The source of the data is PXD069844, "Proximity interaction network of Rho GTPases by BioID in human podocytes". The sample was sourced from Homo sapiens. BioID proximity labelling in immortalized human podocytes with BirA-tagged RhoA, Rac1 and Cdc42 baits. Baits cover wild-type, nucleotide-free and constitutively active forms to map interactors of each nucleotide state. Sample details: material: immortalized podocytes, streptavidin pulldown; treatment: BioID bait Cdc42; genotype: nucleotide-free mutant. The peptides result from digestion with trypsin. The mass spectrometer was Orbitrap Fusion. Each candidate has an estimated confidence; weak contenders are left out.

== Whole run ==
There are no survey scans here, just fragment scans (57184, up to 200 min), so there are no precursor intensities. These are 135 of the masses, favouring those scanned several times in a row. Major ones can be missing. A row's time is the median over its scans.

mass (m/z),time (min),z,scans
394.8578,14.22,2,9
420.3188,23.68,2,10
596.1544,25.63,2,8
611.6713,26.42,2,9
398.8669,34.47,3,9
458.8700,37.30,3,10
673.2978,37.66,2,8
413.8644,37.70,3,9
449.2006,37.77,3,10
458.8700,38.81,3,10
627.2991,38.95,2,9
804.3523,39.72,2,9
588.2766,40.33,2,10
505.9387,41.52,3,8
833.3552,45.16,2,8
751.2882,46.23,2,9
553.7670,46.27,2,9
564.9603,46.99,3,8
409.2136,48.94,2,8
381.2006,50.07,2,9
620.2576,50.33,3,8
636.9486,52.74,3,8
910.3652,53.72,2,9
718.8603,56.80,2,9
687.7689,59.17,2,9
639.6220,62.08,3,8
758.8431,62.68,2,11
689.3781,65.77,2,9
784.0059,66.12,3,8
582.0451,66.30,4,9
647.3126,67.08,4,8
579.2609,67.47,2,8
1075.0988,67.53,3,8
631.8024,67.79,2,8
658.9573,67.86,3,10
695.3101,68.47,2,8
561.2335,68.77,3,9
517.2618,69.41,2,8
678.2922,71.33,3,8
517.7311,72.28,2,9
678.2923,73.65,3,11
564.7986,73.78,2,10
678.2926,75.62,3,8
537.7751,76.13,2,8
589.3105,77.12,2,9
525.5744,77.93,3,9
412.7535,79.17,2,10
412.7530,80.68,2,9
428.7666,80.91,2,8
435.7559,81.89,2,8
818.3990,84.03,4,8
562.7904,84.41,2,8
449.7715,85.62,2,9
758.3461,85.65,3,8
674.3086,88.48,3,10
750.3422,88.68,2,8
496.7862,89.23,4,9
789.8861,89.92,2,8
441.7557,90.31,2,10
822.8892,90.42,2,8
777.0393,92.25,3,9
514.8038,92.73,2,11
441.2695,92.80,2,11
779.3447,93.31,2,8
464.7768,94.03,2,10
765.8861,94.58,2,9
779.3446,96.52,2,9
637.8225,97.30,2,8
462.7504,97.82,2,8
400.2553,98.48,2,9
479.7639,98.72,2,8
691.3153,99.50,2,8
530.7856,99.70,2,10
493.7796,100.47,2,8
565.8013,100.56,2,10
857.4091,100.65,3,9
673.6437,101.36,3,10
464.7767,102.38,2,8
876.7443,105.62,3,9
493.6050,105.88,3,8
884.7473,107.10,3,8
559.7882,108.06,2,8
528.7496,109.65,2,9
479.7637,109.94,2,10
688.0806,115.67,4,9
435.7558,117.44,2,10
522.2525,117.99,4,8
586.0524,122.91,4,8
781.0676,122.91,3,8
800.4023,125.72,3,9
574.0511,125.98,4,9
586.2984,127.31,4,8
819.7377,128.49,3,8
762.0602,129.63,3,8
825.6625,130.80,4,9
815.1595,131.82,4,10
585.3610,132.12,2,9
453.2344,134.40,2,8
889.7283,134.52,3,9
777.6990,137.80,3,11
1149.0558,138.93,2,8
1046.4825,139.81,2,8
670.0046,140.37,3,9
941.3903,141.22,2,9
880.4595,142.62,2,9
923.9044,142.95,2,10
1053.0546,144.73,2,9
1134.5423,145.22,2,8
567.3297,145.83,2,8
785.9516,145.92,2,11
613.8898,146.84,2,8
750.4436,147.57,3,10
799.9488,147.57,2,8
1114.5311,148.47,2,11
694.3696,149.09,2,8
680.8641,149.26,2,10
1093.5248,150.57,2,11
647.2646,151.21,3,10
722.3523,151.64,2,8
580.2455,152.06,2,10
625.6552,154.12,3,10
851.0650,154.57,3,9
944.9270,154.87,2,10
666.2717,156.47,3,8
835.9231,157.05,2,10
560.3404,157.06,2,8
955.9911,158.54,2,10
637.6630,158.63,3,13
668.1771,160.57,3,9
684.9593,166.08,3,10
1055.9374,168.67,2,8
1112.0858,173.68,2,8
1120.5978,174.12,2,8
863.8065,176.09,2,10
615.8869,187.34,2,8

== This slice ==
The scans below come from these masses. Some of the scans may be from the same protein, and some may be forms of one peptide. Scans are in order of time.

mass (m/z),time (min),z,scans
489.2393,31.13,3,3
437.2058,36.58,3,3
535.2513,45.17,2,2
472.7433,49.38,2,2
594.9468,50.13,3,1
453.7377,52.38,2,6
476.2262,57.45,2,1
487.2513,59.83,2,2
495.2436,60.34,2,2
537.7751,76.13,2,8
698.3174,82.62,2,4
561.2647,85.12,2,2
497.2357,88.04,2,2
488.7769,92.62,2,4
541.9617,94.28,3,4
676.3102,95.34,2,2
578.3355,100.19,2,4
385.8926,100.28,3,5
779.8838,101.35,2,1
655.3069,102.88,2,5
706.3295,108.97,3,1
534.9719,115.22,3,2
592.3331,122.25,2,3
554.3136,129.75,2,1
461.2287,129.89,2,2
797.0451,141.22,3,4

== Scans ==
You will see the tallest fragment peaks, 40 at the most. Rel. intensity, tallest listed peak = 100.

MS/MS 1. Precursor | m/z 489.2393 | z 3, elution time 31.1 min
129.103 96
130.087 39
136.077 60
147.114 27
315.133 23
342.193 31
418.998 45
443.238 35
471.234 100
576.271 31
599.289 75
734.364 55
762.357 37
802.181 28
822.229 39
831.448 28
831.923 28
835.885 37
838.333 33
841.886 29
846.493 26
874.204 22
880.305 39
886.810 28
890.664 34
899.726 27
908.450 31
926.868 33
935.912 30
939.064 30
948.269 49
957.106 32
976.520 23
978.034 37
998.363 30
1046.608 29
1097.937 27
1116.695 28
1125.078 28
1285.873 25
Peptide candidates: {"RNAEQYKDQADK": 0.99}
Protein: Myosin-9 (MYH9, P35579)
Fragment matches:
129.103 96 y1-H2O
130.087 39 y1-NH3
136.077 60 b2++
147.114 27 y1
315.133 23 internal NAE
342.193 31 b3
418.998 45 ?
443.238 35 a4
471.234 100 b4
576.271 31 y5
599.289 75 b5
734.364 55 a6
762.357 37 b6
802.181 28 ?
822.229 39 ?
831.448 28 ?
831.923 28 ?
835.885 37 ?
838.333 33 ?
841.886 29 ?
846.493 26 ?
874.204 22 ?
880.305 39 ?
886.810 28 ?
890.664 34 ?
899.726 27 ?
908.450 31 ?
926.868 33 ?
935.912 30 ?
939.064 30 ?
948.269 49 ?
957.106 32 ?
976.520 23 ?
978.034 37 ?
998.363 30 ?
1046.608 29 ?
1097.937 27 ?
1116.695 28 ?
1125.078 28 ?
1285.873 25 ?

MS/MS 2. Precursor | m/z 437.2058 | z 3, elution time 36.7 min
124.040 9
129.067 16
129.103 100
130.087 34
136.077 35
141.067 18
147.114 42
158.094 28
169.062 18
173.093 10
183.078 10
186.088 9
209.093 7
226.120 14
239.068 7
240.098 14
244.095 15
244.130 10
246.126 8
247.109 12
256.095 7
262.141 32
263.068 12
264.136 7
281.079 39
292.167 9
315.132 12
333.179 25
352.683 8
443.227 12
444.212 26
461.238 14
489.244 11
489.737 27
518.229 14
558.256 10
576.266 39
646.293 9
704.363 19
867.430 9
Relative to scan 1, the neutral mass is about 156.10 Da lighter. Recurring here: that scan's y1 and y5. Shifted by that mass: scan 1's b3 to 186.088 (b2 here), b4 to 315.132 (b3 here).
Peptide candidates: {"NAEQYKDQADK": 0.99}
Protein: Myosin-9 (MYH9, P35579)
Fragment matches:
124.040 9 ?
129.067 16 ?
129.103 100 y1-H2O
130.087 34 y1-NH3
136.077 35 immonium Y
141.067 18 ?
147.114 42 y1
158.094 28 a2
169.062 18 b2-NH3
173.093 10 ?
183.078 10 ?
186.088 9 b2
209.093 7 ?
226.120 14 ?
239.068 7 ?
240.098 14 ?
244.095 15 internal DQ
244.130 10 y2-H2O
246.126 8 ?
247.109 12 ?
256.095 7 ?
262.141 32 y2
263.068 12 ?
264.136 7 ?
281.079 39 ?
292.167 9 internal YK
315.132 12 b3
333.179 25 y3
352.683 8 y6++
443.227 12 y4-H2O
444.212 26 y4-NH3
461.238 14 y4
489.244 11 y8-H2O++
489.737 27 y8-NH3++
518.229 14 ?
558.256 10 y5-H2O
576.266 39 y5
646.293 9 ?
704.363 19 y6
867.430 9 y7

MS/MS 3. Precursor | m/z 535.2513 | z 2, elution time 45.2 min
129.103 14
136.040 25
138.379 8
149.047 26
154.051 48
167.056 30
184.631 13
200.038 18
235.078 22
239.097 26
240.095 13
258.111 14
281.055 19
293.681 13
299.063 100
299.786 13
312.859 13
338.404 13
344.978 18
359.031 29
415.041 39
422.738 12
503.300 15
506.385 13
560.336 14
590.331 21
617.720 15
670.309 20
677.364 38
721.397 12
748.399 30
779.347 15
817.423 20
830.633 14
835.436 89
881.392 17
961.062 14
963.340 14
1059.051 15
Peptide candidates: {"SM(ox)SASSGLSAR": 0.99}
Protein: Serine/threonine-protein kinase MRCK alpha (CDC42BPA, Q5VT25)
Fragment matches:
129.103 14 ?
136.040 25 ?
138.379 8 ?
149.047 26 ?
154.051 48 ?
167.056 30 ?
184.631 13 ?
200.038 18 ?
235.078 22 b2
239.097 26 ?
240.095 13 ?
258.111 14 b3-CH4SO
281.055 19 ?
293.681 13 ?
299.063 100 ?
299.786 13 ?
312.859 13 ?
338.404 13 ?
344.978 18 ?
359.031 29 ?
415.041 39 ?
422.738 12 ?
503.300 15 y5
506.385 13 ?
560.336 14 ?
590.331 21 y6
617.720 15 ?
670.309 20 ?
677.364 38 y7
721.397 12 ?
748.399 30 y8
779.347 15 ?
817.423 20 y9-H2O
830.633 14 ?
835.436 89 y9
881.392 17 ?
961.062 14 ?
963.340 14 ?
1059.051 15 ?

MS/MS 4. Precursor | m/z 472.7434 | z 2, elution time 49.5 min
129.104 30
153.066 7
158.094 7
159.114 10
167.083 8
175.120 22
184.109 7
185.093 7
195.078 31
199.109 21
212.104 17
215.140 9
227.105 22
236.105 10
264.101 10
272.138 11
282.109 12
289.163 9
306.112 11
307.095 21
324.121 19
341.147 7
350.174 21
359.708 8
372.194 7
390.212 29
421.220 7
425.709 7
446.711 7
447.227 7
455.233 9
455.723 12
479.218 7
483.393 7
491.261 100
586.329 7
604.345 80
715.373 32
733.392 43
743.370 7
Peptide candidates: {"NPEITTNR": 0.99}
Protein: Actin nucleation-promoting factor WASL (WASL, O00401)
Fragment matches:
129.104 30 ?
153.066 7 ?
158.094 7 y1-NH3
159.114 10 ?
167.083 8 ?
175.120 22 y1
184.109 7 a2
185.093 7 ?
195.078 31 b2-NH3
199.109 21 internal PE-CO
212.104 17 b2
215.140 9 internal IT
227.105 22 internal PE
236.105 10 ?
264.101 10 ?
272.138 11 y2-NH3
282.109 12 ?
289.163 9 y2
306.112 11 ?
307.095 21 ?
324.121 19 b3-NH3
341.147 7 b3
350.174 21 ?
359.708 8 ?
372.194 7 ?
390.212 29 y3
421.220 7 ?
425.709 7 ?
446.711 7 ?
447.227 7 ?
455.233 9 ?
455.723 12 ?
479.218 7 ?
483.393 7 ?
491.261 100 y4
586.329 7 y5-H2O
604.345 80 y5
715.373 32 y6-H2O
733.392 43 y6
743.370 7 ?

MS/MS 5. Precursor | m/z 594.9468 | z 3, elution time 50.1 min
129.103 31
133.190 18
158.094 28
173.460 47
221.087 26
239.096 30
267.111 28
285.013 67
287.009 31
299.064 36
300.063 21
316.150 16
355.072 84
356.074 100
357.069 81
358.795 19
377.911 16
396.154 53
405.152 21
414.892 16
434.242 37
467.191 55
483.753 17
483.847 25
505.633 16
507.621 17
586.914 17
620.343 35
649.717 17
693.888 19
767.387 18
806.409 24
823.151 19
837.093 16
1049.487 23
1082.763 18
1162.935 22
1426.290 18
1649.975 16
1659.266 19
Peptide candidates: {"NAEQYKDQADK(cm)ASTR": 0.40}
Protein: Myosin-9 (MYH9, P35579), if the peptide is right
Fragment matches:
129.103 31 ?
133.190 18 ?
158.094 28 a2
173.460 47 ?
221.087 26 ?
239.096 30 ?
267.111 28 ?
285.013 67 ?
287.009 31 ?
299.064 36 ?
300.063 21 ?
316.150 16 ?
355.072 84 ?
356.074 100 ?
357.069 81 ?
358.795 19 ?
377.911 16 ?
396.154 53 ?
405.152 21 ?
414.892 16 ?
434.242 37 y4
467.191 55 ?
483.753 17 ?
483.847 25 ?
505.633 16 ?
507.621 17 ?
586.914 17 ?
620.343 35 y5
649.717 17 ?
693.888 19 ?
767.387 18 ?
806.409 24 y7
823.151 19 ?
837.093 16 ?
1049.487 23 y9
1082.763 18 ?
1162.935 22 ?
1426.290 18 ?
1649.975 16 ?
1659.266 19 ?

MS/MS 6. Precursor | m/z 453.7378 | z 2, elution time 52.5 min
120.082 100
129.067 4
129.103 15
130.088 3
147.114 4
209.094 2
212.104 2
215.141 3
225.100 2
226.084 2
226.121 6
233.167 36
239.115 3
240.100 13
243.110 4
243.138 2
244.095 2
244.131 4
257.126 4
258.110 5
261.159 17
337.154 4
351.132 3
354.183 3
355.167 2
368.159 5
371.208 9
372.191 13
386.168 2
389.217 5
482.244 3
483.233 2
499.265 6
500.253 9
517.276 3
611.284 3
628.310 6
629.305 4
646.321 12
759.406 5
Peptide candidates: {"FLEQQNK": 0.95}
Protein: Vimentin (VIM, P08670) (or a close relative)
Fragment matches:
120.082 100 immonium F
129.067 4 ?
129.103 15 y1-H2O
130.088 3 y1-NH3
147.114 4 y1
209.094 2 ?
212.104 2 ?
215.141 3 ?
225.100 2 ?
226.084 2 ?
226.121 6 ?
233.167 36 a2
239.115 3 ?
240.100 13 internal EQ-H2O
243.110 4 internal QN
243.138 2 ?
244.095 2 ?
244.131 4 y2-NH3
257.126 4 internal QQ
258.110 5 internal EQ
261.159 17 b2
337.154 4 ?
351.132 3 ?
354.183 3 ?
355.167 2 ?
368.159 5 internal EQQ-H2O
371.208 9 y3-H2O
372.191 13 b3-H2O
386.168 2 internal EQQ
389.217 5 y3
482.244 3 ?
483.233 2 ?
499.265 6 y4-H2O
500.253 9 b4-H2O
517.276 3 y4
611.284 3 ?
628.310 6 b5-H2O
629.305 4 ?
646.321 12 b5
759.406 5 y6

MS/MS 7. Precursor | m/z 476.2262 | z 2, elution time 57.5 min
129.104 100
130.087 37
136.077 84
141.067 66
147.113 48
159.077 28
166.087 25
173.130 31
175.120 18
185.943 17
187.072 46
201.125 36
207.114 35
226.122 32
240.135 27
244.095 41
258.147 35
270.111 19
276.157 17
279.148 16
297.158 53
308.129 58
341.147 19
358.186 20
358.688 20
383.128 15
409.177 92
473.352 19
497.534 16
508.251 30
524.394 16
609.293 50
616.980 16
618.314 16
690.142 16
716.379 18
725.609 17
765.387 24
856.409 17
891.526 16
Peptide candidates: {"ADGVTVTC(cm)K": 0.99}
Protein: Nectin-2 (NECTIN2, Q92692)
Fragment matches:
129.104 100 y1-H2O
130.087 37 y1-NH3
136.077 84 ?
141.067 66 ?
147.113 48 y1
159.077 28 a2
166.087 25 ?
173.130 31 ?
175.120 18 ?
185.943 17 ?
187.072 46 b2
201.125 36 ?
207.114 35 ?
226.122 32 ?
240.135 27 internal GVT-H2O
244.095 41 b3
258.147 35 internal GVT
270.111 19 ?
276.157 17 ?
279.148 16 ?
297.158 53 ?
308.129 58 y2
341.147 19 ?
358.186 20 ?
358.688 20 ?
383.128 15 ?
409.177 92 y3
473.352 19 ?
497.534 16 ?
508.251 30 y4
524.394 16 ?
609.293 50 y5
616.980 16 ?
618.314 16 ?
690.142 16 ?
716.379 18 ?
725.609 17 ?
765.387 24 y7
856.409 17 ?
891.526 16 ?

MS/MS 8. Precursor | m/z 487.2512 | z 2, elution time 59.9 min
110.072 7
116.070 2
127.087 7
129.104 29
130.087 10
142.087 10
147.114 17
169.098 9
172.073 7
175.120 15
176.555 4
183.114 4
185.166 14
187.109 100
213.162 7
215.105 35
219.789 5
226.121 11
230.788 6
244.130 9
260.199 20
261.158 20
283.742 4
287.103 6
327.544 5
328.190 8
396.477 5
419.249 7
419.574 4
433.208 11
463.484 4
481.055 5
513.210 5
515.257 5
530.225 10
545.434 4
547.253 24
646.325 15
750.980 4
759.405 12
Peptide candidates: {"DVLVNGDNK": 0.99}
Protein: Serine/threonine-protein kinase MRCK alpha (CDC42BPA, Q5VT25)
Fragment matches:
110.072 7 ?
116.070 2 ?
127.087 7 ?
129.104 29 y1-H2O
130.087 10 y1-NH3
142.087 10 ?
147.114 17 y1
169.098 9 ?
172.073 7 internal NG
175.120 15 ?
176.555 4 ?
183.114 4 ?
185.166 14 internal VL-CO
187.109 100 a2
213.162 7 internal VL
215.105 35 b2
219.789 5 ?
226.121 11 ?
230.788 6 ?
244.130 9 y2-NH3
260.199 20 ?
261.158 20 y2
283.742 4 ?
287.103 6 internal NGD
327.544 5 ?
328.190 8 b3
396.477 5 ?
419.249 7 ?
419.574 4 ?
433.208 11 y4
463.484 4 ?
481.055 5 ?
513.210 5 ?
515.257 5 ?
530.225 10 y5-NH3
545.434 4 ?
547.253 24 y5
646.325 15 y6
750.980 4 ?
759.405 12 y7

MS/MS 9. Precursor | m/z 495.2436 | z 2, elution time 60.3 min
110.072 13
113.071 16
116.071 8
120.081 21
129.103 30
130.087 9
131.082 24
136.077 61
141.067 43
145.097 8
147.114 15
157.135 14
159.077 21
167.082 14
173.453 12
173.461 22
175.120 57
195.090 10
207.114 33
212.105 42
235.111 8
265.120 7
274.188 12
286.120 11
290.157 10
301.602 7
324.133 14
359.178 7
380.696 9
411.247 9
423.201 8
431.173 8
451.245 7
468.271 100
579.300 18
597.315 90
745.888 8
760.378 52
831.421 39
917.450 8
Peptide candidates: {"GTAYEGHVR": 0.99}
Protein: Serine/threonine-protein kinase MRCK alpha (CDC42BPA, Q5VT25)
Fragment matches:
110.072 13 immonium H
113.071 16 ?
116.071 8 ?
120.081 21 ?
129.103 30 ?
130.087 9 ?
131.082 24 a2
136.077 61 immonium Y
141.067 43 b2-H2O
145.097 8 ?
147.114 15 ?
157.135 14 ?
159.077 21 b2
167.082 14 ?
173.453 12 ?
173.461 22 ?
175.120 57 y1
195.090 10 internal GH
207.114 33 internal AY-CO
212.105 42 b3-H2O
235.111 8 internal AY
265.120 7 ?
274.188 12 y2
286.120 11 ?
290.157 10 y5-H2O++
301.602 7 ?
324.133 14 internal EGH
359.178 7 ?
380.696 9 y6++
411.247 9 y3
423.201 8 internal EGHV
431.173 8 ?
451.245 7 y4-NH3
468.271 100 y4
579.300 18 y5-H2O
597.315 90 y5
745.888 8 ?
760.378 52 y6
831.421 39 y7
917.450 8 ?

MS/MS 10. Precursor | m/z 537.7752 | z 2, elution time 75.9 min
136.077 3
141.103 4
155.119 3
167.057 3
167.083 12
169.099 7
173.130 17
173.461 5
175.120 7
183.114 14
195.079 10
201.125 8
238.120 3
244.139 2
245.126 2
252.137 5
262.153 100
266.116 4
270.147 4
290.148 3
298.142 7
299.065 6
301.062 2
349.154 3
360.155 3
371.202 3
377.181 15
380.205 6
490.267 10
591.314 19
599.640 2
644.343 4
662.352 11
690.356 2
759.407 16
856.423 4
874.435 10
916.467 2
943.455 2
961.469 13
Peptide candidates: {"ISAVESQ(deam)PSR": 0.40, "IDSLLENDR": 0.05}
Different peptides fit this precursor.
Protein: Protein PRRC2C (PRRC2C, Q9Y520), if the peptide is right
Fragment matches (best match):
136.077 3 ?
141.103 4 ?
155.119 3 ?
167.057 3 ?
167.083 12 ?
169.099 7 ?
173.130 17 a2
173.461 5 ?
175.120 7 y1
183.114 14 b2-H2O
195.079 10 ?
201.125 8 b2
238.120 3 ?
244.139 2 y2-H2O
245.126 2 y2-NH3
252.137 5 ?
262.153 100 y2
266.116 4 ?
270.147 4 ?
290.148 3 ?
298.142 7 ?
299.065 6 ?
301.062 2 ?
349.154 3 ?
360.155 3 ?
371.202 3 ?
377.181 15 ?
380.205 6 ?
490.267 10 ?
591.314 19 ?
599.640 2 ?
644.343 4 ?
662.352 11 ?
690.356 2 ?
759.407 16 ?
856.423 4 y8-H2O
874.435 10 y8
916.467 2 ?
943.455 2 y9-H2O
961.469 13 y9

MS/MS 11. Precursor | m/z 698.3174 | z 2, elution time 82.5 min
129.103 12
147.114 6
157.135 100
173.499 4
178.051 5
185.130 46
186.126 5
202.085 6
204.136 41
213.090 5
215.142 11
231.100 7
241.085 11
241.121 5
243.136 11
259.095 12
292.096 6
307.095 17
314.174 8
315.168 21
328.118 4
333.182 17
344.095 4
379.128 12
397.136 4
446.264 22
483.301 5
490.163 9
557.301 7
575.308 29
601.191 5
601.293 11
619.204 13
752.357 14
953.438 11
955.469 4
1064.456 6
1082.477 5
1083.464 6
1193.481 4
Peptide candidates: {"(fo)-LTAWTKPDC(cm)M(ox)K": 0.35}
Protein: Serpin B9 (SERPINB9, P50453), if the peptide is right
Fragment matches:
129.103 12 y1-H2O
147.114 6 y1
157.135 100 ?
173.499 4 ?
178.051 5 ?
185.130 46 ?
186.126 5 ?
202.085 6 ?
204.136 41 ?
213.090 5 ?
215.142 11 a2
231.100 7 ?
241.085 11 ?
241.121 5 ?
243.136 11 b2
259.095 12 ?
292.096 6 ?
307.095 17 ?
314.174 8 b3
315.168 21 ?
328.118 4 ?
333.182 17 ?
344.095 4 ?
379.128 12 ?
397.136 4 ?
446.264 22 ?
483.301 5 ?
490.163 9 ?
557.301 7 ?
575.308 29 ?
601.191 5 ?
601.293 11 ?
619.204 13 ?
752.357 14 ?
953.438 11 ?
955.469 4 ?
1064.456 6 y8-H2O
1082.477 5 y8
1083.464 6 ?
1193.481 4 ?

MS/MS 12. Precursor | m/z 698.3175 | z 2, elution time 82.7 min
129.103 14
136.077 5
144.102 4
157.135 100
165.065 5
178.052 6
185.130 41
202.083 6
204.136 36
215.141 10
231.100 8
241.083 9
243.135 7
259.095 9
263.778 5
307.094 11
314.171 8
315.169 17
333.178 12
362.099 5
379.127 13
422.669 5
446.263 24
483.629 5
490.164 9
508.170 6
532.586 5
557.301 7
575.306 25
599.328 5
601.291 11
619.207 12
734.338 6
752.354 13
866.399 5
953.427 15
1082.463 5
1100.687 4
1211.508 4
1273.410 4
Peptide candidates: no reliable match

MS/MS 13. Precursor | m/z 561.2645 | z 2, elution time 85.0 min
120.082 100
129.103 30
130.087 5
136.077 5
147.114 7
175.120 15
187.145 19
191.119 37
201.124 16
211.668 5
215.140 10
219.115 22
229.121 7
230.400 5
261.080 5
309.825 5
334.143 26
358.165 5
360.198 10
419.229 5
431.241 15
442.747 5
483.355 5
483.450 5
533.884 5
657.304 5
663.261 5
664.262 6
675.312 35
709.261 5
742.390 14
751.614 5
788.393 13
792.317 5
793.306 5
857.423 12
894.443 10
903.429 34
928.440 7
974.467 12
Peptide candidates: {"FADLS(fo)EAANR": 0.90}
Protein: Vimentin (VIM, P08670)
Fragment matches:
120.082 100 immonium F
129.103 30 ?
130.087 5 ?
136.077 5 ?
147.114 7 ?
175.120 15 y1
187.145 19 ?
191.119 37 a2
201.124 16 internal DL-CO
211.668 5 ?
215.140 10 ?
219.115 22 b2
229.121 7 internal DL
230.400 5 ?
261.080 5 ?
309.825 5 ?
334.143 26 b3
358.165 5 internal LS(fo)E
360.198 10 y3
419.229 5 ?
431.241 15 y4
442.747 5 ?
483.355 5 ?
483.450 5 ?
533.884 5 ?
657.304 5 y6-H2O
663.261 5 ?
664.262 6 ?
675.312 35 y6
709.261 5 ?
742.390 14 ?
751.614 5 ?
788.393 13 y7
792.317 5 ?
793.306 5 ?
857.423 12 ?
894.443 10 ?
903.429 34 y8
928.440 7 ?
974.467 12 y9

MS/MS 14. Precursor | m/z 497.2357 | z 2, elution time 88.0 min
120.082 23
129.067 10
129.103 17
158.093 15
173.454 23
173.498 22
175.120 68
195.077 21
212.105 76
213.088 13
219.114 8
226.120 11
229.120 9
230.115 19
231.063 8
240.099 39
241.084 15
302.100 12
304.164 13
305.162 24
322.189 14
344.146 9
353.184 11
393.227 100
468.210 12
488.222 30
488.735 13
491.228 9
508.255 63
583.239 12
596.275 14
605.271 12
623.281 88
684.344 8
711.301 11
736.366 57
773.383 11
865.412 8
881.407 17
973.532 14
Peptide candidates: {"QELDDAFR": 0.99}
Protein: Serine/threonine-protein kinase MRCK alpha (CDC42BPA, Q5VT25)
Fragment matches:
120.082 23 immonium F
129.067 10 ?
129.103 17 ?
158.093 15 y1-NH3
173.454 23 ?
173.498 22 ?
175.120 68 y1
195.077 21 ?
212.105 76 ?
213.088 13 ?
219.114 8 internal AF
226.120 11 ?
229.120 9 internal LD
230.115 19 a2
231.063 8 internal DD
240.099 39 b2-H2O
241.084 15 b2-NH3
302.100 12 internal DDA
304.164 13 ?
305.162 24 y2-NH3
322.189 14 y2
344.146 9 internal LDD
353.184 11 b3-H2O
393.227 100 y3
468.210 12 b4-H2O
488.222 30 ?
488.735 13 ?
491.228 9 y4-NH3
508.255 63 y4
583.239 12 b5-H2O
596.275 14 ?
605.271 12 y5-H2O
623.281 88 y5
684.344 8 ?
711.301 11 ?
736.366 57 y6
773.383 11 ?
865.412 8 y7
881.407 17 ?
973.532 14 ?

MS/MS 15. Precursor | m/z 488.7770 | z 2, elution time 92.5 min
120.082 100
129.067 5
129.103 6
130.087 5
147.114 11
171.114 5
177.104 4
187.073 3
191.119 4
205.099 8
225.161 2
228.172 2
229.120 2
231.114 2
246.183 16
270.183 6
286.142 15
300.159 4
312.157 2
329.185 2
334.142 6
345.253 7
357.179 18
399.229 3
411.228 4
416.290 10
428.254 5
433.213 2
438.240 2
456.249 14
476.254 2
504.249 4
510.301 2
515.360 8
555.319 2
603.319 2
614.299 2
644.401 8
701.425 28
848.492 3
Peptide candidates: {"GAFGEVAVVK": 0.99}
Protein: Serine/threonine-protein kinase MRCK alpha (CDC42BPA, Q5VT25) (or a close relative)
Fragment matches:
120.082 100 immonium F
129.067 5 b2
129.103 6 y1-H2O
130.087 5 y1-NH3
147.114 11 y1
171.114 5 internal VA
177.104 4 internal FG-CO
187.073 3 internal GE
191.119 4 ?
205.099 8 internal FG
225.161 2 ?
228.172 2 y2-H2O
229.120 2 internal EV
231.114 2 ?
246.183 16 y2
270.183 6 internal VAV
286.142 15 internal GEV
300.159 4 internal EVA
312.157 2 ?
329.185 2 ?
334.142 6 internal FGE
345.253 7 y3
357.179 18 internal GEVA
399.229 3 internal EVAV
411.228 4 ?
416.290 10 y4
428.254 5 ?
433.213 2 internal FGEV
438.240 2 ?
456.249 14 ?
476.254 2 ?
504.249 4 ?
510.301 2 ?
515.360 8 y5
555.319 2 ?
603.319 2 ?
614.299 2 b7-H2O
644.401 8 y6
701.425 28 y7
848.492 3 y8

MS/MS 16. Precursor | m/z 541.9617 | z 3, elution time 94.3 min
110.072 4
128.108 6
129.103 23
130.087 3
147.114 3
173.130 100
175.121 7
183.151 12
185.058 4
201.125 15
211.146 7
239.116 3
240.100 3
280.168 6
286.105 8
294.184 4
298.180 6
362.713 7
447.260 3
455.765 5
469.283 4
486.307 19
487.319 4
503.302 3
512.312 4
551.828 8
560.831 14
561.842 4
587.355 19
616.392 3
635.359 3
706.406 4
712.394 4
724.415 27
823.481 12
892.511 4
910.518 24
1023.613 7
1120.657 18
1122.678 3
Peptide candidates: {"TVDSTPLSVHTPTLR": 0.99}
Protein: Serine/threonine-protein kinase MRCK alpha (CDC42BPA, Q5VT25)
Fragment matches:
110.072 4 immonium H
128.108 6 ?
129.103 23 ?
130.087 3 ?
147.114 3 ?
173.130 100 a2
175.121 7 y1
183.151 12 internal PL-CO
185.058 4 ?
201.125 15 b2
211.146 7 internal PL
239.116 3 internal HT
240.100 3 ?
280.168 6 internal PLS-H2O
286.105 8 ?
294.184 4 y5++
298.180 6 internal PLS
362.713 7 y6++
447.260 3 ?
455.765 5 y8++
469.283 4 y4-NH3
486.307 19 y4
487.319 4 ?
503.302 3 y9-H2O++
512.312 4 y9++
551.828 8 y10-H2O++
560.831 14 y10++
561.842 4 ?
587.355 19 y5
616.392 3 ?
635.359 3 internal PLSVHT
706.406 4 y6-H2O
712.394 4 y13++
724.415 27 y6
823.481 12 y7
892.511 4 y8-H2O
910.518 24 y8
1023.613 7 y9
1120.657 18 y10
1122.678 3 ?

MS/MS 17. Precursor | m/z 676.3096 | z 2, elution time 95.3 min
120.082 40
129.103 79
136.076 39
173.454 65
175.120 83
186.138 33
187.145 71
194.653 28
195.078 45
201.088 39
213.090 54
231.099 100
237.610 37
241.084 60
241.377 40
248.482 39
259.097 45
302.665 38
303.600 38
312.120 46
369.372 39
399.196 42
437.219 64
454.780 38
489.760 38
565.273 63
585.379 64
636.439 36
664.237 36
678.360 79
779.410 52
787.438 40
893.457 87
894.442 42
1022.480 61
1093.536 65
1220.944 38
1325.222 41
Peptide candidates: {"EEAENTLQS(fo)FR": 0.90}
Protein: Vimentin (VIM, P08670)
Fragment matches:
120.082 40 immonium F
129.103 79 ?
136.076 39 ?
173.454 65 ?
175.120 83 y1
186.138 33 ?
187.145 71 ?
194.653 28 ?
195.078 45 ?
201.088 39 internal EA
213.090 54 ?
231.099 100 a2
237.610 37 ?
241.084 60 b2-H2O
241.377 40 ?
248.482 39 ?
259.097 45 b2
302.665 38 ?
303.600 38 ?
312.120 46 b3-H2O
369.372 39 ?
399.196 42 ?
437.219 64 y3
454.780 38 ?
489.760 38 ?
565.273 63 y4
585.379 64 ?
636.439 36 ?
664.237 36 ?
678.360 79 y5
779.410 52 y6
787.438 40 ?
893.457 87 y7
894.442 42 ?
1022.480 61 y8
1093.536 65 y9
1220.944 38 ?
1325.222 41 ?

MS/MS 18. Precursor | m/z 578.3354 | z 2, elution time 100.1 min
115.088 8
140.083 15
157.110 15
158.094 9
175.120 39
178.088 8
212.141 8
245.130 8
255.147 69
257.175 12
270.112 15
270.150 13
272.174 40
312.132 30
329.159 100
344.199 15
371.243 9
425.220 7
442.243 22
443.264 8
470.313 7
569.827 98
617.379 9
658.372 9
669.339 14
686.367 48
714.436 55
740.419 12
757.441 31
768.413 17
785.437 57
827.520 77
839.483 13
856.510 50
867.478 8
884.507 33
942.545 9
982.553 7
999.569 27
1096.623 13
Peptide candidates: {"RGDLPFVVPR": 0.99}
Protein: Myosin-9 (MYH9, P35579)
Fragment matches:
115.088 8 ?
140.083 15 ?
157.110 15 y1-H2O
158.094 9 y1-NH3
175.120 39 y1
178.088 8 ?
212.141 8 ?
245.130 8 internal PF
255.147 69 y2-NH3
257.175 12 ?
270.112 15 ?
270.150 13 b5++
272.174 40 y2
312.132 30 b3-NH3
329.159 100 b3
344.199 15 internal PFV
371.243 9 y3
425.220 7 b4-NH3
442.243 22 b4
443.264 8 ?
470.313 7 y4
569.827 98 precursor-NH3++
617.379 9 y5
658.372 9 a6
669.339 14 b6-NH3
686.367 48 b6
714.436 55 y6
740.419 12 ?
757.441 31 a7
768.413 17 b7-NH3
785.437 57 b7
827.520 77 y7
839.483 13 ?
856.510 50 a8
867.478 8 b8-NH3
884.507 33 b8
942.545 9 y8
982.553 7 ?
999.569 27 y9
1096.623 13 ?

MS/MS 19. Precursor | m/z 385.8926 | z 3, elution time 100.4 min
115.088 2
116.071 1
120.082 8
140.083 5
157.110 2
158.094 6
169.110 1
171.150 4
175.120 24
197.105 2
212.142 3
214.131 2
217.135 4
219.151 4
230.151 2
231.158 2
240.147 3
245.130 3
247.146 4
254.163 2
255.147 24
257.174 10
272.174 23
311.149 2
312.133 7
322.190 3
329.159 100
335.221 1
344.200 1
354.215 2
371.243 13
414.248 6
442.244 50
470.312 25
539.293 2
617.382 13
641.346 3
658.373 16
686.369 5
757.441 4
The same neutral mass as scan 18, in a different charge state and at about the same time. Shared peaks include scan 18's b3, b4, b6, y1, y2, y3, y4 and y5.
Peptide candidates: {"RGDLPFVVPR": 0.99}
Protein: Myosin-9 (MYH9, P35579)
Fragment matches:
115.088 2 ?
116.071 1 ?
120.082 8 immonium F
140.083 5 ?
157.110 2 y1-H2O
158.094 6 y1-NH3
169.110 1 ?
171.150 4 ?
175.120 24 y1
197.105 2 b2-NH3
212.142 3 ?
214.131 2 b2
217.135 4 internal PF-CO
219.151 4 internal FV-CO
230.151 2 ?
231.158 2 ?
240.147 3 ?
245.130 3 internal PF
247.146 4 internal FV
254.163 2 y2-H2O
255.147 24 y2-NH3
257.174 10 ?
272.174 23 y2
311.149 2 b3-H2O
312.133 7 b3-NH3
322.190 3 ?
329.159 100 b3
335.221 1 ?
344.200 1 internal PFV
354.215 2 y3-NH3
371.243 13 y3
414.248 6 a4
442.244 50 b4
470.312 25 y4
539.293 2 b5
617.382 13 y5
641.346 3 ?
658.373 16 a6
686.369 5 b6
757.441 4 ?

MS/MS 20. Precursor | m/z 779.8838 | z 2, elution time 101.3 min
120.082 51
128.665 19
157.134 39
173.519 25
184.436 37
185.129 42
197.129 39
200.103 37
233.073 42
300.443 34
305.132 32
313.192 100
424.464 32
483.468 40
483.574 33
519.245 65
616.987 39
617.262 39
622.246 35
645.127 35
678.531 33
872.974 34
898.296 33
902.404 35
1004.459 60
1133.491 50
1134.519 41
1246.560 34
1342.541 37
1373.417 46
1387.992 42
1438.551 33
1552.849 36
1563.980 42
Peptide candidates: {"IAQLEEQLDNET(fo)K": 0.40}
Protein: Myosin-9 (MYH9, P35579), if the peptide is right
Fragment matches:
120.082 51 ?
128.665 19 ?
157.134 39 a2
173.519 25 ?
184.436 37 ?
185.129 42 b2
197.129 39 ?
200.103 37 ?
233.073 42 ?
300.443 34 ?
305.132 32 ?
313.192 100 b3
424.464 32 ?
483.468 40 ?
483.574 33 ?
519.245 65 y4
616.987 39 ?
617.262 39 ?
622.246 35 ?
645.127 35 ?
678.531 33 ?
872.974 34 ?
898.296 33 ?
902.404 35 ?
1004.459 60 y8
1133.491 50 y9
1134.519 41 ?
1246.560 34 y10
1342.541 37 ?
1373.417 46 ?
1387.992 42 ?
1438.551 33 ?
1552.849 36 ?
1563.980 42 ?

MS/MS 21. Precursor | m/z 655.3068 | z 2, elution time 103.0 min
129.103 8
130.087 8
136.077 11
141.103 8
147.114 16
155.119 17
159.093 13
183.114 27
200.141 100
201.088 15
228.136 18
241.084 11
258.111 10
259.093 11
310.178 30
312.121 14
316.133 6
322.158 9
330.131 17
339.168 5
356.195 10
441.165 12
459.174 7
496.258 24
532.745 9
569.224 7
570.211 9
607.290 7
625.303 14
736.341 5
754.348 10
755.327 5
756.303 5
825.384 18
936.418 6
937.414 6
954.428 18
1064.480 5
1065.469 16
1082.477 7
Peptide candidates: {"NLQEAEEWYK": 0.99}
Protein: Vimentin (VIM, P08670) (or a close relative)
Fragment matches:
129.103 8 y1-H2O
130.087 8 y1-NH3
136.077 11 immonium Y
141.103 8 ?
147.114 16 y1
155.119 17 ?
159.093 13 immonium W
183.114 27 ?
200.141 100 a2
201.088 15 internal EA
228.136 18 b2
241.084 11 internal EE-H2O
258.111 10 internal QE
259.093 11 internal EE
310.178 30 y2
312.121 14 internal EAE-H2O
316.133 6 internal EW
322.158 9 ?
330.131 17 internal EAE
339.168 5 b3-NH3
356.195 10 b3
441.165 12 ?
459.174 7 internal EAEE
496.258 24 y3
532.745 9 y8-H2O++
569.224 7 ?
570.211 9 ?
607.290 7 y4-H2O
625.303 14 y4
736.341 5 y5-H2O
754.348 10 y5
755.327 5 ?
756.303 5 ?
825.384 18 y6
936.418 6 y7-H2O
937.414 6 y7-H2O isotope
954.428 18 y7
1064.480 5 y8-H2O
1065.469 16 y8-NH3
1082.477 7 y8

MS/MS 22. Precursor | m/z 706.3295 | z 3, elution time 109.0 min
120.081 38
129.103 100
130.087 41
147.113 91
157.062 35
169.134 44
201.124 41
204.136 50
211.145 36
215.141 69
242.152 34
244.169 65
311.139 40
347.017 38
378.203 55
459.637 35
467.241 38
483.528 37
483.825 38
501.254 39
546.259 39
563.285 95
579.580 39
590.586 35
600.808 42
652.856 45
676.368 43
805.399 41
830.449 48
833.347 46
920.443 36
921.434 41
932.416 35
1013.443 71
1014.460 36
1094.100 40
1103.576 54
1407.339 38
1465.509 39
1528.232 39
Peptide candidates: {"(fo)-QAQQERDELADEIANSSGK": 0.75}
Protein: Myosin-9 (MYH9, P35579), if the peptide is right
Fragment matches:
120.081 38 ?
129.103 100 y1-H2O
130.087 41 y1-NH3
147.113 91 y1
157.062 35 b1
169.134 44 ?
201.124 41 ?
204.136 50 y2
211.145 36 ?
215.141 69 ?
242.152 34 ?
244.169 65 ?
311.139 40 ?
347.017 38 ?
378.203 55 y4
459.637 35 ?
467.241 38 ?
483.528 37 ?
483.825 38 ?
501.254 39 ?
546.259 39 y6-NH3
563.285 95 y6
579.580 39 ?
590.586 35 ?
600.808 42 ?
652.856 45 ?
676.368 43 y7
805.399 41 y8
830.449 48 ?
833.347 46 ?
920.443 36 y9
921.434 41 ?
932.416 35 ?
1013.443 71 b8
1014.460 36 ?
1094.100 40 ?
1103.576 54 ?
1407.339 38 ?
1465.509 39 ?
1528.232 39 ?

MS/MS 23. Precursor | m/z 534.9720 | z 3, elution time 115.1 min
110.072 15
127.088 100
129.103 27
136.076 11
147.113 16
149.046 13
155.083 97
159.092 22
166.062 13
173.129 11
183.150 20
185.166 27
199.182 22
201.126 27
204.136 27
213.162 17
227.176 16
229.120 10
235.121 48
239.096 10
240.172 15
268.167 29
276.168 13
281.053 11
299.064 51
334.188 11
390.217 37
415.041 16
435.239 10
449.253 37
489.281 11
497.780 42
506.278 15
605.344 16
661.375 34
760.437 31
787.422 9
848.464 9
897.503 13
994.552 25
Peptide candidates: {"GPIIVEPHVTAVWGK": 0.99}
Protein: Nectin-3 (NECTIN3, Q9NQS3)
Fragment matches:
110.072 15 immonium H
127.088 100 a2
129.103 27 y1-H2O
136.076 11 ?
147.113 16 y1
149.046 13 ?
155.083 97 b2
159.092 22 immonium W
166.062 13 ?
173.129 11 internal VT-CO
183.150 20 ?
185.166 27 internal IV-CO
199.182 22 internal II-CO
201.126 27 internal VT
204.136 27 y2
213.162 17 internal IV
227.176 16 internal II
229.120 10 internal VE
235.121 48 internal PH
239.096 10 ?
240.172 15 a3
268.167 29 b3
276.168 13 ?
281.053 11 ?
299.064 51 ?
334.188 11 internal PHV
390.217 37 y3
415.041 16 ?
435.239 10 internal PHVT
449.253 37 y8++
489.281 11 y4
497.780 42 y9++
506.278 15 internal PHVTA
605.344 16 internal PHVTAV
661.375 34 y6
760.437 31 y7
787.422 9 ?
848.464 9 ?
897.503 13 y8
994.552 25 y9

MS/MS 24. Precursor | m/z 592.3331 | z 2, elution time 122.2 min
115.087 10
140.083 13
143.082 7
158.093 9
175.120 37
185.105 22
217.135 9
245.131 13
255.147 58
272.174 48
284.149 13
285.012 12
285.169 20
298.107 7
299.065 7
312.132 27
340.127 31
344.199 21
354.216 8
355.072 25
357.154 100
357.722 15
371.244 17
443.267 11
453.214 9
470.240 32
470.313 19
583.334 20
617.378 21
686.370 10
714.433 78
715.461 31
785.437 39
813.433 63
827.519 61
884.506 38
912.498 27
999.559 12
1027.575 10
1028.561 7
Compared with scan 18, this peptide measures about 28.00 Da heavier. Shared peaks include scan 18's y1, y2, y3, y4, y5, y6, y7 and y9. Moved by the same mass, divided by the ion's charge: scan 18's b3 to 357.154, b4 to 470.240, b5++ to 284.149, b7 to 813.433, b8 to 912.498.
Peptide candidates: {"(fo)-RGDLPFVVPR": 0.90}
Protein: Myosin-9 (MYH9, P35579)
Fragment matches:
115.087 10 ?
140.083 13 ?
143.082 7 ?
158.093 9 y1-NH3
175.120 37 y1
185.105 22 b1
217.135 9 internal PF-CO
245.131 13 internal PF
255.147 58 y2-NH3
272.174 48 y2
284.149 13 b5++
285.012 12 ?
285.169 20 ?
298.107 7 ?
299.065 7 ?
312.132 27 ?
340.127 31 b3-NH3
344.199 21 internal PFV
354.216 8 y3-NH3
355.072 25 ?
357.154 100 b3
357.722 15 y6++
371.244 17 y3
443.267 11 internal PFVV
453.214 9 b4-NH3
470.240 32 b4
470.313 19 y4
583.334 20 precursor-H2O++
617.378 21 y5
686.370 10 ?
714.433 78 y6
715.461 31 ?
785.437 39 a7
813.433 63 b7
827.519 61 y7
884.506 38 a8
912.498 27 b8
999.559 12 y9
1027.575 10 ?
1028.561 7 ?

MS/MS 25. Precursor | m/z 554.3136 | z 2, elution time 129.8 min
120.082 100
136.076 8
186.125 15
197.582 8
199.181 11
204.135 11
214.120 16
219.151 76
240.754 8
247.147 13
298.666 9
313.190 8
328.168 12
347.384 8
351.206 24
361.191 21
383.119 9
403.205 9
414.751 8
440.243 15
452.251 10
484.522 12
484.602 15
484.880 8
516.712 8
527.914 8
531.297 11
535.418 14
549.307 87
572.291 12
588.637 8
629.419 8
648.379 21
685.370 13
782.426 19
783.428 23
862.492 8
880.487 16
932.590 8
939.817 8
Peptide candidates: {"FVNVVPTFGK": 0.99}
Protein: Ubiquitin-like FUBI-ribosomal protein eS30 fusion protein (FAU, P62861)
Fragment matches:
120.082 100 immonium F
136.076 8 ?
186.125 15 y2-H2O
197.582 8 ?
199.181 11 ?
204.135 11 y2
214.120 16 internal VN
219.151 76 a2
240.754 8 ?
247.147 13 b2
298.666 9 ?
313.190 8 internal VNV
328.168 12 ?
347.384 8 ?
351.206 24 y3
361.191 21 b3
383.119 9 ?
403.205 9 ?
414.751 8 ?
440.243 15 ?
452.251 10 y4
484.522 12 ?
484.602 15 ?
484.880 8 ?
516.712 8 ?
527.914 8 ?
531.297 11 y5-H2O
535.418 14 ?
549.307 87 y5
572.291 12 ?
588.637 8 ?
629.419 8 ?
648.379 21 y6
685.370 13 ?
782.426 19 ?
783.428 23 ?
862.492 8 ?
880.487 16 ?
932.590 8 ?
939.817 8 ?

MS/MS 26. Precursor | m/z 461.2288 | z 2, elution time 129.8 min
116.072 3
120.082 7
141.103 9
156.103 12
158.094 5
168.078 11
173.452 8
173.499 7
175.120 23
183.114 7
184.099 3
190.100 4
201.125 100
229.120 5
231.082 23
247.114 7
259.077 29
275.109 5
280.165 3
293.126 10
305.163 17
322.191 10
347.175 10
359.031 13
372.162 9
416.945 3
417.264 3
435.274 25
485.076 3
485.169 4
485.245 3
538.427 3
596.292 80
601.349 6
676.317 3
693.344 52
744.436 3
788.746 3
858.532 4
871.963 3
Peptide candidates: {"DIPC(cm)IFR": 0.99}
Protein: Serine/threonine-protein kinase MRCK alpha (CDC42BPA, Q5VT25) (or a close relative)
Fragment matches:
116.072 3 ?
120.082 7 immonium F
141.103 9 ?
156.103 12 ?
158.094 5 y1-NH3
168.078 11 ?
173.452 8 ?
173.499 7 ?
175.120 23 y1
183.114 7 ?
184.099 3 ?
190.100 4 ?
201.125 100 a2
229.120 5 b2
231.082 23 internal PC(cm)-CO
247.114 7 internal C(cm)I-CO
259.077 29 internal PC(cm)
275.109 5 internal C(cm)I
280.165 3 ?
293.126 10 ?
305.163 17 y2-NH3
322.191 10 y2
347.175 10 y5++
359.031 13 ?
372.162 9 internal IPC(cm)
416.945 3 ?
417.264 3 y3-H2O
435.274 25 y3
485.076 3 ?
485.169 4 ?
485.245 3 internal IPC(cm)I
538.427 3 ?
596.292 80 y4
601.349 6 ?
676.317 3 y5-NH3
693.344 52 y5
744.436 3 ?
788.746 3 ?
858.532 4 ?
871.963 3 ?

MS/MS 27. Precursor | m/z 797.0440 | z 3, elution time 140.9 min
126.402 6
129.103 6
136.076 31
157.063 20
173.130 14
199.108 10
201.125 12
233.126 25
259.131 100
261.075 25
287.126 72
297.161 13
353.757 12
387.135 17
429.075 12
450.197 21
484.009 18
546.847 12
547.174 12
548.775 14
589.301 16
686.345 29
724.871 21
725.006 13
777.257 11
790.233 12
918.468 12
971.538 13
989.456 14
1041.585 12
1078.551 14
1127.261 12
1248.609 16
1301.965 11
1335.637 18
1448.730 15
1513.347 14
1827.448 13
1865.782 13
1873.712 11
Peptide candidates: none found

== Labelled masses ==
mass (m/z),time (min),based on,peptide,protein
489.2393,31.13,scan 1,RNAEQYKDQADK,MYH9
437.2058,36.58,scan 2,NAEQYKDQADK,MYH9
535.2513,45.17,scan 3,SM(ox)SASSGLSAR,CDC42BPA
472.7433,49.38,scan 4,NPEITTNR,WASL
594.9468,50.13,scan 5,NAEQYKDQADK(cm)ASTR (only a guess),"MYH9, if the peptide is right"
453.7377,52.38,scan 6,FLEQQNK,VIM (or a close relative)
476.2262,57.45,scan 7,ADGVTVTC(cm)K,NECTIN2
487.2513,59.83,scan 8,DVLVNGDNK,CDC42BPA
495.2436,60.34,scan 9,GTAYEGHVR,CDC42BPA
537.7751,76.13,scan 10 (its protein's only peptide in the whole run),ISAVESQ(deam)PSR (only a guess),"PRRC2C, if the peptide is right (rests on one peptide)"
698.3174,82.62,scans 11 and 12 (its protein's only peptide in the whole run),(fo)-LTAWTKPDC(cm)M(ox)K (only a guess),"SERPINB9, if the peptide is right (rests on one peptide)"
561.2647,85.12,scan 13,FADLS(fo)EAANR,VIM
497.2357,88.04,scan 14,QELDDAFR,CDC42BPA
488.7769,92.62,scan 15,GAFGEVAVVK,CDC42BPA (or a close relative)
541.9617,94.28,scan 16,TVDSTPLSVHTPTLR,CDC42BPA
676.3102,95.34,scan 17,EEAENTLQS(fo)FR,VIM
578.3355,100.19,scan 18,RGDLPFVVPR,MYH9
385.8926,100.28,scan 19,RGDLPFVVPR,MYH9
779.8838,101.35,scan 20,IAQLEEQLDNET(fo)K (only a guess),"MYH9, if the peptide is right"
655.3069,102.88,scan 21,NLQEAEEWYK,VIM (or a close relative)
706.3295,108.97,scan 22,(fo)-QAQQERDELADEIANSSGK (uncertain),"MYH9, if the peptide is right"
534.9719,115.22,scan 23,GPIIVEPHVTAVWGK,NECTIN3
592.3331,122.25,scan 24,(fo)-RGDLPFVVPR,MYH9
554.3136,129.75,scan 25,FVNVVPTFGK,FAU
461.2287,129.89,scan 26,DIPC(cm)IFR,CDC42BPA (or a close relative)
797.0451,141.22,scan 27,not assigned,-

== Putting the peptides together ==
- Scans 1, 2, 18, 19 and 24: 3 peptides of Myosin-9 (MYH9, P35579). These scans cover residues 1856-1867 and 1923-1932 of its 1960 residues. Scans 5, 20 and 22 may belong here too.
- Scans 3, 8, 9, 14, 15, 16 and 26: 7 peptides of Serine/threonine-protein kinase MRCK alpha (CDC42BPA, Q5VT25). These scans cover residues 86-95, 127-135, 521-528, 982-996, 1082-1090, 1158-1164 and 1627-1637 of its 1732 residues. 2 of the peptides could also come from a close relative.
- Scans 6, 13, 17 and 21: 4 peptides of Vimentin (VIM, P08670). These scans cover residues 123-129, 197-207, 283-292 and 295-304 of its 466 residues. 2 of the peptides could also come from a close relative.